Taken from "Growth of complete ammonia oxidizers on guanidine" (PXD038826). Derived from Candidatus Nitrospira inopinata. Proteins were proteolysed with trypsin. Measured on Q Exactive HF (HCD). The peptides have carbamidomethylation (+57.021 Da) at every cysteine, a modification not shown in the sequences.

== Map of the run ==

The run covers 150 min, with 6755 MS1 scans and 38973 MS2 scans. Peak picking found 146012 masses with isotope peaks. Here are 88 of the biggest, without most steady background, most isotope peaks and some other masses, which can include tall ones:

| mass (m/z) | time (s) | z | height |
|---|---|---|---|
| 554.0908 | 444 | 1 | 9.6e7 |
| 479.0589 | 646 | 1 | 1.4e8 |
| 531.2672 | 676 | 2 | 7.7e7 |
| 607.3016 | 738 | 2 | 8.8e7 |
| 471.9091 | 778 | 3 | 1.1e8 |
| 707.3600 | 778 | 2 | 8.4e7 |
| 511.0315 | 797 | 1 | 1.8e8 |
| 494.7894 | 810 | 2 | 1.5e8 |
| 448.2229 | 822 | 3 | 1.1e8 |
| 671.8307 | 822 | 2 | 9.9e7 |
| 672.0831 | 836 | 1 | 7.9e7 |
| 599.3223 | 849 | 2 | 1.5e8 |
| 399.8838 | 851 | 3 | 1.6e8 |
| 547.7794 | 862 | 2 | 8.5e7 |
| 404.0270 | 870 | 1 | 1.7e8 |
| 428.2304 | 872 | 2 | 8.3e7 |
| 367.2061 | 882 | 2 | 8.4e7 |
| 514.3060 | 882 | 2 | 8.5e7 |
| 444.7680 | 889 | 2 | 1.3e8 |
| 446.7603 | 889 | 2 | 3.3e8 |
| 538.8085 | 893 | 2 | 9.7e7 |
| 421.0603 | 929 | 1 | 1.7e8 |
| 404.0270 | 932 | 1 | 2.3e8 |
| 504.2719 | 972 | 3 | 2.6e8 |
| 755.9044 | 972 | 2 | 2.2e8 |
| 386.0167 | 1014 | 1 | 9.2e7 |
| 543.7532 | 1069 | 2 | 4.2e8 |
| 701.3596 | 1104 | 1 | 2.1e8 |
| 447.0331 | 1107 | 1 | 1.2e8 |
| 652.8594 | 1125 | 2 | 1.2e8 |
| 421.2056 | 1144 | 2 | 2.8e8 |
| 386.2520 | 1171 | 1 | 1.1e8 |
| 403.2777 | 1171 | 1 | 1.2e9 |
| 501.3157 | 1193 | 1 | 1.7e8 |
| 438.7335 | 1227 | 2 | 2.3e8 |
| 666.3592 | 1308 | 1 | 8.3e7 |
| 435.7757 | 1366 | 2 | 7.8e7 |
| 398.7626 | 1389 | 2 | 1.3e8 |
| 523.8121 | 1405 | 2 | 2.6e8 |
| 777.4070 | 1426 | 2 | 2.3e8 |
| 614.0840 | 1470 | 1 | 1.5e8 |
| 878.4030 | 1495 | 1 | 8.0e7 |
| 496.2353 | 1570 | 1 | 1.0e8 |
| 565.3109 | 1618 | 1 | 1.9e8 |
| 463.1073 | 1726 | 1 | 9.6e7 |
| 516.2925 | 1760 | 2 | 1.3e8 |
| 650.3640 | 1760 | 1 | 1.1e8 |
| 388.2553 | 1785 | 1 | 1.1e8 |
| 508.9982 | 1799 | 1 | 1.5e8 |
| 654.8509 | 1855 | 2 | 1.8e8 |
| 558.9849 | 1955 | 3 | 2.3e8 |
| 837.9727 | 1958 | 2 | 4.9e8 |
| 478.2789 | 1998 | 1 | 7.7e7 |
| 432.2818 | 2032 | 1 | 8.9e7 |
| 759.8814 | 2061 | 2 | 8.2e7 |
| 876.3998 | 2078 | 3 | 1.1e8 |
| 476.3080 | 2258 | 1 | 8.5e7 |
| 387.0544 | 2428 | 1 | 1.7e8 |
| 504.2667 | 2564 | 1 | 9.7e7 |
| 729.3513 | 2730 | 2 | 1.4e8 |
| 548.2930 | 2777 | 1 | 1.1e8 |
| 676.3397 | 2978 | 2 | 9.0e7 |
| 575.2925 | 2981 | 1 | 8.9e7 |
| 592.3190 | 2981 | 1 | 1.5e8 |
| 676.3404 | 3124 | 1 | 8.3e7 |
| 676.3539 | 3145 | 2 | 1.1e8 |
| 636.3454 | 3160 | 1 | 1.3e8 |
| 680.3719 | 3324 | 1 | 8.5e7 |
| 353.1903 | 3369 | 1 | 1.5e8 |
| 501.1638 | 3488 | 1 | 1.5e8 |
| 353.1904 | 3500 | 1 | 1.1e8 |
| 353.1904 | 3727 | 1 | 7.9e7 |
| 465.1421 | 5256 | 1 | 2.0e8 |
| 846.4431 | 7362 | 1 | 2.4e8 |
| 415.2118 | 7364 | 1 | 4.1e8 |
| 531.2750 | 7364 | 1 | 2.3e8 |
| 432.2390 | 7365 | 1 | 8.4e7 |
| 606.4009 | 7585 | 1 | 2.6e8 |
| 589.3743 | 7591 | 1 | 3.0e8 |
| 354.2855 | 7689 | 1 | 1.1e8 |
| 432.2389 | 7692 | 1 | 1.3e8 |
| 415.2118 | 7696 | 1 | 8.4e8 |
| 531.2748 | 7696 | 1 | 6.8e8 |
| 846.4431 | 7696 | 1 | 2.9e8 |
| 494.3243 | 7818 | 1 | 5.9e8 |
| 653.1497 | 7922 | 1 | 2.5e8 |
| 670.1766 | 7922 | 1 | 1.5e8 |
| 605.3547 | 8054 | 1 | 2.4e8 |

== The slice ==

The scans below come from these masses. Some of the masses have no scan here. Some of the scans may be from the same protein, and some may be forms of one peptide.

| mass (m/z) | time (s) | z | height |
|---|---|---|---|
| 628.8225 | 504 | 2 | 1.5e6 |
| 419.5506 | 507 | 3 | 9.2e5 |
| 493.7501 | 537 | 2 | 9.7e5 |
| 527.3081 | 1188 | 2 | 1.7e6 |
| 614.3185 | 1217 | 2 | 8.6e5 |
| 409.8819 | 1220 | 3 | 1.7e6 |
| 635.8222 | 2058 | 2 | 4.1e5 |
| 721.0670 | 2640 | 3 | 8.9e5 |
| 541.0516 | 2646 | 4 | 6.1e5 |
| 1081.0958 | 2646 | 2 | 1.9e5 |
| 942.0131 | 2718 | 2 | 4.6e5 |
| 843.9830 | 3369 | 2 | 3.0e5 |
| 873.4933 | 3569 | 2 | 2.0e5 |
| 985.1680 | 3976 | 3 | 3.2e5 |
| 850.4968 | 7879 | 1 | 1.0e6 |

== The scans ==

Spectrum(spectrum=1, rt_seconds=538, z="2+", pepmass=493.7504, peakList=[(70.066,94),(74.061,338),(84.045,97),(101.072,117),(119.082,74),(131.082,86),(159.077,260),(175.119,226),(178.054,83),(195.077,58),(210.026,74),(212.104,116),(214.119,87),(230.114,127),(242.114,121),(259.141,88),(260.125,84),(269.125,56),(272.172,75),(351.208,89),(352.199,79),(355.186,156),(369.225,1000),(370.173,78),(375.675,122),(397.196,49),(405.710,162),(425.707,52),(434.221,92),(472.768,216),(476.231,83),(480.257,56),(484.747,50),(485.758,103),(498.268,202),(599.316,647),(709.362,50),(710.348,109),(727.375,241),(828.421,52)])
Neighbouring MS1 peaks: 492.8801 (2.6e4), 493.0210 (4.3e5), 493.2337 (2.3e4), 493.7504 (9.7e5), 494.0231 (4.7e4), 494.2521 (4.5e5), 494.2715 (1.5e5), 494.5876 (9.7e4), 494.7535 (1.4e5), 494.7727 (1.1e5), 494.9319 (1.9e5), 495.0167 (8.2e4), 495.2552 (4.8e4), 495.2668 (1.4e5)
Peaks accounted for: y1 +R at 175.119, y2 +P at 272.172, y3 +P at 369.225, y4 +E at 498.268, y5 +T at 599.316, y6 +Q at 727.375, y7 +T at 828.421, b2 +TG at 159.077, b3 +T at 260.125, y3-NH3 at 352.199, y4-H2O at 480.257, y6-H2O at 709.362, y6-NH3 at 710.348, y6-H2O++ at 355.186, y7-H2O++ at 405.710, y8-H2O++ at 434.221, b3-H2O at 242.114, b4-H2O at 370.173, a1 at 74.061, a2 at 131.082, prec-H2O++ at 484.747, internal-TQ-H2O at 212.104, internal-TQ at 230.114, P immonium at 70.066, E-H2O immonium at 84.045, Q immonium at 101.072
Top candidate: TGTQTEPPR, 99%
From: Uncharacterized protein (NITINOP_3230, A0A0S4KY77, Candidatus Nitrospira)

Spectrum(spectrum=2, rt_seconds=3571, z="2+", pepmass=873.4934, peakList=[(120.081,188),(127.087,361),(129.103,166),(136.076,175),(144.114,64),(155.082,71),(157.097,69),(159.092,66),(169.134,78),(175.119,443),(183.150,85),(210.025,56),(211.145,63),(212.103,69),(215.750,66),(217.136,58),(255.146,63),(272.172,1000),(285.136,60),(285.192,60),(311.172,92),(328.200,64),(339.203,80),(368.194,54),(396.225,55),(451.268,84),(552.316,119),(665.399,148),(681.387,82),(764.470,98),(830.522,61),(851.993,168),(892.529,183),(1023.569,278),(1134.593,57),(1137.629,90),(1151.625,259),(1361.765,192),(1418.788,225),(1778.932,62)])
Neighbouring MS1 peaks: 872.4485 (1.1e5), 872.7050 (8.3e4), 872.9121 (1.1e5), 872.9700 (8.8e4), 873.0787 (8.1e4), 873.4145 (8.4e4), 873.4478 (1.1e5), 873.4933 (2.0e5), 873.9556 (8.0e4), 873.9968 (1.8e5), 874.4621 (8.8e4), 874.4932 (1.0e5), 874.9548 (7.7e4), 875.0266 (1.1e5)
Peaks accounted for: y1 +R at 175.119, y3 +YL at 451.268, y4 +T at 552.316, y5 +L at 665.399, y6 +V at 764.470, y7 +Q at 892.529, y8 +M at 1023.569, y9 +Q at 1151.625, y11 +PL at 1361.765, y11++ at 681.387, y12 +G at 1418.788, b3 +(carb)-KGV at 328.200, y9-NH3 at 1134.593, b2-NH3 at 212.103, b3-NH3 at 311.172, b4-NH3 at 368.194, a1 at 144.114, internal-GP-CO at 127.087, internal-GV-CO at 129.103, internal-GP at 155.082, internal-GV at 157.097, internal-PL-CO at 183.150, internal-PL at 211.145, internal-PLQ at 339.203, internal-GPLQ at 396.225, Y immonium at 136.076
Top candidate: (carb)-KGVGPLQMQVLTYLR, 80%; or K(carb)GVGPLQMQVLTYLR, 5%
The peaks do not settle the modification site.
From: Transcriptional regulator (NITINOP_0536, A0A0S4KQP9, Candidatus Nitrospira)

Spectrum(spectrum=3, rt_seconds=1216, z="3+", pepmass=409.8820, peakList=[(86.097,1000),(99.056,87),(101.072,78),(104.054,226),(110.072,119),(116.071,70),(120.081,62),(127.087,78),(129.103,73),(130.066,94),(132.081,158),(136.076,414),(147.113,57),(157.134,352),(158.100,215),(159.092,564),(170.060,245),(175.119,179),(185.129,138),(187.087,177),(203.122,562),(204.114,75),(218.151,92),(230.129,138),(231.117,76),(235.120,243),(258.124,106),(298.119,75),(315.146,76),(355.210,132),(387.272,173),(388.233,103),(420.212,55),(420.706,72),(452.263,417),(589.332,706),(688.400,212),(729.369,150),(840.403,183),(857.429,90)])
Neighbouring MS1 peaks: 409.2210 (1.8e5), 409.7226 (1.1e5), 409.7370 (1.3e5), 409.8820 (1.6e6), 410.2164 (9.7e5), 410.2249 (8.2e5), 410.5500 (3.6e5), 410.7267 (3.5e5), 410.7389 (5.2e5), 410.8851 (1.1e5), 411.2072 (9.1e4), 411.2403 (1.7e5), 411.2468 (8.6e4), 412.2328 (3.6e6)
Peaks accounted for: y1 +K at 147.113, y2 +A at 218.151, y3 +H at 355.210, y4 +P at 452.263, y6 +NY at 729.369, y7 +Q at 857.429, b2 +LA at 185.129, y1-H2O at 129.103, y7-NH3 at 840.403, y7-NH3++ at 420.706, a2 at 157.134, internal-AW-CO at 230.129, internal-PH at 235.120, internal-AW at 258.124, internal-WQ at 315.146, L/I immonium at 86.097, Q immonium at 101.072, H immonium at 110.072, Y immonium at 136.076, W immonium at 159.092
Top candidate: LAWQNYPHAK, 99%
From: Orotate phosphoribosyltransferase (Modular protein) (NITINOP_0213, A0A0S4KMP6, Candidatus Nitrospira)

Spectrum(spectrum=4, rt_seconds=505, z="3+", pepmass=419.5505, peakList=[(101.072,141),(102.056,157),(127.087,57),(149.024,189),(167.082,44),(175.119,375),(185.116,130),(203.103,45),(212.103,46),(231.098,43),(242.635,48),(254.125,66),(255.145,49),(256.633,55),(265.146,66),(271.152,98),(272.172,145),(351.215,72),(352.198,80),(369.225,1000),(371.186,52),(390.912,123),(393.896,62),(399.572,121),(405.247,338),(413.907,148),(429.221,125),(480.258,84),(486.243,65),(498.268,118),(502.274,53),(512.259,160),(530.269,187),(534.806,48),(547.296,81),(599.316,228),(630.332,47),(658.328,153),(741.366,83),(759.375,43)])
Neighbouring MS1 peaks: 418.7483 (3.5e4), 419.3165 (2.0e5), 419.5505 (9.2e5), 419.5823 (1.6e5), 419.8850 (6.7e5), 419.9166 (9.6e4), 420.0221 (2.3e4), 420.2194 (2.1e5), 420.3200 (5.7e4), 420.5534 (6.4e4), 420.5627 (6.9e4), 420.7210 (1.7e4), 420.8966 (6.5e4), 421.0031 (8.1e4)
Against scan 1, this peptide measures about 270.14 Da heavier. Shared peaks include that scan's y1, y2, y3, y4 and y5. Moved by the same mass: that scan's b2 to 429.221 (b4 here), b3 to 530.269 (b5 here).
Peaks accounted for: y1 +R at 175.119, y2 +P at 272.172, y3 +P at 369.225, y3++ at 185.116, y4 +E at 498.268, y5 +T at 599.316, b2 +NR at 271.152, b4 +TG at 429.221, b5 +T at 530.269, b6 +Q at 658.328, b7 +T at 759.375, y2-NH3 at 255.145, y3-H2O at 351.215, y3-NH3 at 352.198, y4-H2O at 480.258, b2-NH3 at 254.125, b5-H2O at 512.259, b5-H2O++ at 256.633, b7-H2O at 741.366, b7-H2O++ at 371.186, a5 at 502.274, a6 at 630.332, internal-TE-CO at 203.103, internal-TE at 231.098, Q immonium at 101.072, E immonium at 102.056
Top candidate: NRTGTQTEPPR, 99%
From: Uncharacterized protein (NITINOP_3230, A0A0S4KY77, Candidatus Nitrospira)

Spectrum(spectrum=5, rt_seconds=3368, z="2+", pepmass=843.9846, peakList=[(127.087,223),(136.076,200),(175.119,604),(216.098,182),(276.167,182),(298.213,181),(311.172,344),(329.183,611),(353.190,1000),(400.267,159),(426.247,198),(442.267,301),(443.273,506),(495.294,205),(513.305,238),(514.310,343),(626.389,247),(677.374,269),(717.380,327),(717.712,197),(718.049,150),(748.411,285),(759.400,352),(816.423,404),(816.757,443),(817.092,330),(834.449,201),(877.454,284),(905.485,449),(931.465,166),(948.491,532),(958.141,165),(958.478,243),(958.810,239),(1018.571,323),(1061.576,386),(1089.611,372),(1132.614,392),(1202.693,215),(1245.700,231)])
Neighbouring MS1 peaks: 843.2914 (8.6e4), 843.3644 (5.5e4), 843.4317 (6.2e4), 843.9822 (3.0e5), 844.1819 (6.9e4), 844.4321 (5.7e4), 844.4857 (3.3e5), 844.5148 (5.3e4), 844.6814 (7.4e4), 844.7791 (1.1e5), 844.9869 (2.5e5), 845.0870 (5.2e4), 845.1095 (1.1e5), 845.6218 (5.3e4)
Peaks accounted for: y1 +R at 175.119, y3 +PK(carb) at 443.273, y4 +A at 514.310, y5 +Y at 677.374, y6 +A at 748.411, y7 +E at 877.454, y8 +A at 948.491, y9 +I at 1061.576, y10 +A at 1132.614, y11 +L at 1245.700, b3 +LSQ at 329.183, b4 +I at 442.267, b6 +LA at 626.389, y3-NH3 at 426.247, y8-NH3 at 931.465, b3-H2O at 311.172, internal-SQ at 216.098, internal-ILA at 298.213, Y immonium at 136.076
Top candidate: LSQILAIAEAYAPK(carb)R, 90%
From: Putative Pilus assembly protein CpaC (NITINOP_0824, A0A0S4KN73, Candidatus Nitrospira)

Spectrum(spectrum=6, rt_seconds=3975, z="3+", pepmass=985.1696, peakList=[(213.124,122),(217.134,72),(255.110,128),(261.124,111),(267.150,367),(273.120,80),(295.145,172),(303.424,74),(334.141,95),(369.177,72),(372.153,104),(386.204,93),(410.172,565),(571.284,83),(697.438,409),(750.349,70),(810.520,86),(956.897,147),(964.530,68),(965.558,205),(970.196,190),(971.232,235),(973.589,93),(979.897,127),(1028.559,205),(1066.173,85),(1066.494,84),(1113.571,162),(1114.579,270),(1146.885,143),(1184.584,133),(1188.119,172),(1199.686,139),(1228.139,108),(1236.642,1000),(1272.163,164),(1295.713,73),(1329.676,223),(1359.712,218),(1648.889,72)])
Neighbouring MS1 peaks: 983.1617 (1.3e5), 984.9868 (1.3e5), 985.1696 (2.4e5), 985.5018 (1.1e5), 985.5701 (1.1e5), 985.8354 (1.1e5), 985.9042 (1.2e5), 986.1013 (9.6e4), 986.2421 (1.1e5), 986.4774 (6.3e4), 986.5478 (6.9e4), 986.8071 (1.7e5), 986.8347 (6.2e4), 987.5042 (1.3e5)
Peaks accounted for: y6 at 697.438, y7 +I at 810.520, y8 +Y at 973.589, y10 +PE at 1199.686, y11 +C at 1359.712, y16++ at 964.530, y17++ +Q at 1028.559, y19++ +GD at 1114.579, y20++ +F at 1188.119, y21++ +P at 1236.642, y22++ +A at 1272.163, y23++ +D at 1329.676, b2 +FF at 295.145, b3 +D at 410.172, y21-NH3++ at 1228.139, a2 at 267.150, internal-FDA at 334.141, internal-GDQA at 372.153
Top candidate: FFDAPFGDQALRLDCPEYIPLQAIR via the M+1 peak, 99%
From: Transcriptional regulator (NITINOP_0536, A0A0S4KQP9, Candidatus Nitrospira)

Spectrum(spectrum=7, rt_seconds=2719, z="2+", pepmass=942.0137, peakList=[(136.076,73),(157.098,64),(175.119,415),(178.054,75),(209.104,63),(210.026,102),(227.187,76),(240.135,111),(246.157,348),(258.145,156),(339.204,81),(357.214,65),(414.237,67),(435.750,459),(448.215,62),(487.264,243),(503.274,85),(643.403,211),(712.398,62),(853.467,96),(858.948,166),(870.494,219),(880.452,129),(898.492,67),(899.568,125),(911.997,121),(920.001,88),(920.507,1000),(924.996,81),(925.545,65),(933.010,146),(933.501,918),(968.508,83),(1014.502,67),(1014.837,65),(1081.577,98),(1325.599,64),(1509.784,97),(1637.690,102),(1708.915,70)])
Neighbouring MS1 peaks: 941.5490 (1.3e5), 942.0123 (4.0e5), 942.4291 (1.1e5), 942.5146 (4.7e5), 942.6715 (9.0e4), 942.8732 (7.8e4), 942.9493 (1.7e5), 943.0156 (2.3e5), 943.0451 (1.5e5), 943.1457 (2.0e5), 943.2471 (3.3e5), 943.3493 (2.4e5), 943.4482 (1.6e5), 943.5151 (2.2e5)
Peaks accounted for: y1 +R at 175.119, y4 +PTN at 487.264, y7 +LNR at 870.494, b1 +(carb)-L at 157.098, b2 +T at 258.145, b3 +V at 357.214, b4 +G at 414.237, b16 at 1708.915, y7-NH3 at 853.467, y9-NH3 at 1081.577, y14-NH3 at 1509.784, b2-H2O at 240.135, b3-H2O at 339.204, prec-H2O++ at 933.010, prec-NH3++ at 933.501
Top candidate: (carb)-LTVGGSQVLDLNRPTNR, 90%
From: Putative Pilus assembly protein CpaC (NITINOP_0824, A0A0S4KN73, Candidatus Nitrospira)

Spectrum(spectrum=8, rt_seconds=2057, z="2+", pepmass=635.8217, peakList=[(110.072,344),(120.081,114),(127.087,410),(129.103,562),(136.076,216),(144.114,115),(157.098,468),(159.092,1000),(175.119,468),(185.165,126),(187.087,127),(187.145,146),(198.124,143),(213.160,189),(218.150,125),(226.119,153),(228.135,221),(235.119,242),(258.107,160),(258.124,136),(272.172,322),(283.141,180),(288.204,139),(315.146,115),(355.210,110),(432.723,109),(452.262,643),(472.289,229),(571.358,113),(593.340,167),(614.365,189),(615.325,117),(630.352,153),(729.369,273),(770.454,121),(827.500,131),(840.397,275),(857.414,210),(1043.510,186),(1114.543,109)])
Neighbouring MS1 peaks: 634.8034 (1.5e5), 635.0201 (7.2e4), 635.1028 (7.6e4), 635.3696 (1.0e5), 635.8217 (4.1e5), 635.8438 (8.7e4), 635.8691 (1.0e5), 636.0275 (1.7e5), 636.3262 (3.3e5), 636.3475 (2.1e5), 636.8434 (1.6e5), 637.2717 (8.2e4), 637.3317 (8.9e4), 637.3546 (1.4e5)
Compared with scan 3, this peptide measures about 43.00 Da heavier. The peaks in common include scan 3's y2, y3, y4 and y6. Moved by the same mass: that scan's b2 to 228.135.
Peaks accounted for: y2 +AK at 218.150, y3 +H at 355.210, y4 +P at 452.262, y5 +Y at 615.325, y6 +N at 729.369, y8 +WQ at 1043.510, y9 +A at 1114.543, b1 +(carb)-L at 157.098, b2 +A at 228.135, y7-NH3 at 840.397, a1 at 129.103, internal-PH at 235.119, internal-AW at 258.124, internal-WQ at 315.146, H immonium at 110.072, Y immonium at 136.076, W immonium at 159.092
Top candidate: (carb)-LAWQNYPHAK, 85%
From: Orotate phosphoribosyltransferase (Modular protein) (NITINOP_0213, A0A0S4KMP6, Candidatus Nitrospira)

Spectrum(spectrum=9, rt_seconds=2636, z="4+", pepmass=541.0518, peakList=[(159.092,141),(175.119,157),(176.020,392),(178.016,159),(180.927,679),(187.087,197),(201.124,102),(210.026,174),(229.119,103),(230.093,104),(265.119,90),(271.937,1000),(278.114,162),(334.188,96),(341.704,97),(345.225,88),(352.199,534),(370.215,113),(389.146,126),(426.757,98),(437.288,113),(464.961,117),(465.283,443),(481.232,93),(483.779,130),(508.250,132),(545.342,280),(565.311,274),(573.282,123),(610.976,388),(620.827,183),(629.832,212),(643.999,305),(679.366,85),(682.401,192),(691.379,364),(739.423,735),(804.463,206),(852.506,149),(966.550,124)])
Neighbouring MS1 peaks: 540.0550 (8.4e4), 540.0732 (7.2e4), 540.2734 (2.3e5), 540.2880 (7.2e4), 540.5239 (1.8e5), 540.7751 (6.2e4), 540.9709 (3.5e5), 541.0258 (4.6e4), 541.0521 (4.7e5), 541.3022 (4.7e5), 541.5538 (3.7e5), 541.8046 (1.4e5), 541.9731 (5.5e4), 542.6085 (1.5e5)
Peaks accounted for: y1 +R at 175.119, y3 +VA at 345.225, y5 +SI at 545.342, y6 +H at 682.401, y6++ at 341.704, y7 +G at 739.423, y7++ at 370.215, y8 +I at 852.506, y8++ at 426.757, y9 +N at 966.550, y9++ at 483.779, y10++ +Y at 565.311, y11++ +E at 629.832, y12++ +V at 679.366, b3 +LTH at 352.199, b4 +I at 465.283, b6 +PE at 691.379, b7 +I at 804.463, y11-H2O++ at 620.827, b3-H2O at 334.188, a4 at 437.288, internal-SI at 201.124, internal-VE at 229.119, internal-YN at 278.114
Top candidate: LTHIPEIVEYNIGHSIVAR, 99%
From: Pyridoxine 5'-phosphate synthase (pdxJ, A0A0S4KTP9, Candidatus Nitrospira)

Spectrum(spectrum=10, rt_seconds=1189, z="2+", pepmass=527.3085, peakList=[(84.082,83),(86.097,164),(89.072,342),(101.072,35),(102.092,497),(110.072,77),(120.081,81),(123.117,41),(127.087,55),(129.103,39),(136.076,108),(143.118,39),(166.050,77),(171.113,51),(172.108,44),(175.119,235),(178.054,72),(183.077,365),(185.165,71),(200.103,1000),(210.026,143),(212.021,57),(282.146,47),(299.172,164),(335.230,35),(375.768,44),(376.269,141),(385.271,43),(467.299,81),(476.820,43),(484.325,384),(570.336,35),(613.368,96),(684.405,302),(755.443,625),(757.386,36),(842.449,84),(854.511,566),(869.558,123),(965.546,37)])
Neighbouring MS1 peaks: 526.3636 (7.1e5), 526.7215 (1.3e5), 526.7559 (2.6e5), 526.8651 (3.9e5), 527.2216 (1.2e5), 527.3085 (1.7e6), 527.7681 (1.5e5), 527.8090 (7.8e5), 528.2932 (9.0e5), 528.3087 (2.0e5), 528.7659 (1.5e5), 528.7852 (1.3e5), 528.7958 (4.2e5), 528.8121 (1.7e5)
Peaks accounted for: y1 +R at 175.119, y4 +PLV at 484.325, y5 +E at 613.368, y6 +A at 684.405, y7 +A at 755.443, y8 +V at 854.511, b2 +AQ at 200.103, b3 +V at 299.172, y4-NH3 at 467.299, y9-NH3 at 965.546, b2-NH3 at 183.077, b3-NH3 at 282.146, a2 at 172.108, internal-VA-CO at 143.118, internal-VA at 171.113, L/I immonium at 86.097, Q immonium at 101.072
Top candidate: AQVAAEPLVR, 99%
From: GDP-L-fucose synthase (fcl, A0A0S4KVE8, Candidatus Nitrospira)

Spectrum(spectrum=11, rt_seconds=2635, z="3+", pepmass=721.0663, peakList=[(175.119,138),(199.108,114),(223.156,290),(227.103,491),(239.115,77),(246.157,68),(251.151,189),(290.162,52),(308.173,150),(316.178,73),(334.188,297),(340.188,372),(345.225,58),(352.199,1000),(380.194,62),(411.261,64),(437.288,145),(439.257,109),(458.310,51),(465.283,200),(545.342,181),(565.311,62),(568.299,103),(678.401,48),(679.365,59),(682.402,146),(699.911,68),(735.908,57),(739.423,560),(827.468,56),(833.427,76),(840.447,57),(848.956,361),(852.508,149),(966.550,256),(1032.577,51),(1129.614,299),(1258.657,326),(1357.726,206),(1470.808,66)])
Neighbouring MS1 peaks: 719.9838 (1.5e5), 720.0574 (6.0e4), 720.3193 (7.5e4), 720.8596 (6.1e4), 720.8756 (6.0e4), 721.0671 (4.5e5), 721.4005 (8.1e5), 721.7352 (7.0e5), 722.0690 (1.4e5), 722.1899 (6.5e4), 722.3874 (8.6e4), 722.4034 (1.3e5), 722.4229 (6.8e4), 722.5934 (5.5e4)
Same neutral mass as scan 9, in a different charge state and at about the same time. The peaks in common include scan 9's y3, y5, y6, y7, y8, y9, y10++ and y12++.
Peaks accounted for: y1 +R at 175.119, y2 +A at 246.157, y3 +V at 345.225, y4 +I at 458.310, y5 +S at 545.342, y6 +H at 682.402, y7 +G at 739.423, y8 +I at 852.508, y9 +N at 966.550, y10 +Y at 1129.614, y10++ at 565.311, y11 +E at 1258.657, y12 +V at 1357.726, y12++ at 679.365, y13 +I at 1470.808, y13++ at 735.908, y15++ +PE at 848.956, b3 +LTH at 352.199, b4 +I at 465.283, b9 at 1032.577, y15-NH3++ at 840.447, b3-H2O at 334.188, a4 at 437.288, internal-PE-CO at 199.108, internal-HI-CO at 223.156, internal-PE at 227.103, internal-TH at 239.115, internal-HI at 251.151, internal-IGH at 308.173, internal-IPE at 340.188, internal-PEIV at 439.257, internal-PEIVE at 568.299
Top candidate: LTHIPEIVEYNIGHSIVAR, 99%
From: Pyridoxine 5'-phosphate synthase (pdxJ, A0A0S4KTP9, Candidatus Nitrospira)

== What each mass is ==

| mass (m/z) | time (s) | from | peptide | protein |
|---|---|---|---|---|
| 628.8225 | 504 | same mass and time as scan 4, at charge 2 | NRTGTQTEPPR | Uncharacterized protein (A0A0S4KY77) |
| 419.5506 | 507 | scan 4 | NRTGTQTEPPR | Uncharacterized protein (A0A0S4KY77) |
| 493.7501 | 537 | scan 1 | TGTQTEPPR | Uncharacterized protein (A0A0S4KY77) |
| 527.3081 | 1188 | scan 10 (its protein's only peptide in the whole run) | AQVAAEPLVR | fcl (rests on one peptide) |
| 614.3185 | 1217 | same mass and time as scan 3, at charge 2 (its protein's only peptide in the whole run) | LAWQNYPHAK | Orotate phosphoribosyltransferase (Modular protein) (A0A0S4KMP6) (rests on one peptide) |
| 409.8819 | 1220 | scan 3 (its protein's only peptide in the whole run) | LAWQNYPHAK | Orotate phosphoribosyltransferase (Modular protein) (A0A0S4KMP6) (rests on one peptide) |
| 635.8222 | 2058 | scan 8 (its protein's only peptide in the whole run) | (carb)-LAWQNYPHAK | Orotate phosphoribosyltransferase (Modular protein) (A0A0S4KMP6) (rests on one peptide) |
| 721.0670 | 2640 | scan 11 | LTHIPEIVEYNIGHSIVAR | pdxJ |
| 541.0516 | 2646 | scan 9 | LTHIPEIVEYNIGHSIVAR | pdxJ |
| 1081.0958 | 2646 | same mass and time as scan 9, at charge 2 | LTHIPEIVEYNIGHSIVAR | pdxJ |
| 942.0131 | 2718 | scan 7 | (carb)-LTVGGSQVLDLNRPTNR | Putative Pilus assembly protein CpaC (A0A0S4KN73) |
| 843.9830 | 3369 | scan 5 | LSQILAIAEAYAPK(carb)R | Putative Pilus assembly protein CpaC (A0A0S4KN73) |
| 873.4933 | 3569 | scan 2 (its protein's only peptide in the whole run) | (carb)-KGVGPLQMQVLTYLR (site uncertain) | Transcriptional regulator (A0A0S4KQP9) (rests on one peptide) |
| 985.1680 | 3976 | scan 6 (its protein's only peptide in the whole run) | FFDAPFGDQALRLDCPEYIPLQAIR via the M+1 peak | Transcriptional regulator (A0A0S4KQP9) (rests on one peptide) |
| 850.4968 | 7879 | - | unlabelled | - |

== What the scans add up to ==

- Scans 1 and 4: 2 peptides of Uncharacterized protein (NITINOP_3230, A0A0S4KY77, Candidatus Nitrospira). These scans cover residues 66-76 of its 76 residues.
- Scans 2 and 6: 2 peptides of Transcriptional regulator (NITINOP_0536, A0A0S4KQP9, Candidatus Nitrospira). These scans cover residues 38-52 and 182-206 of its 210 residues.
- Scans 5 and 7: 2 peptides of Putative Pilus assembly protein CpaC (NITINOP_0824, A0A0S4KN73, Candidatus Nitrospira). These scans cover residues 63-79 and 169-183 of its 504 residues.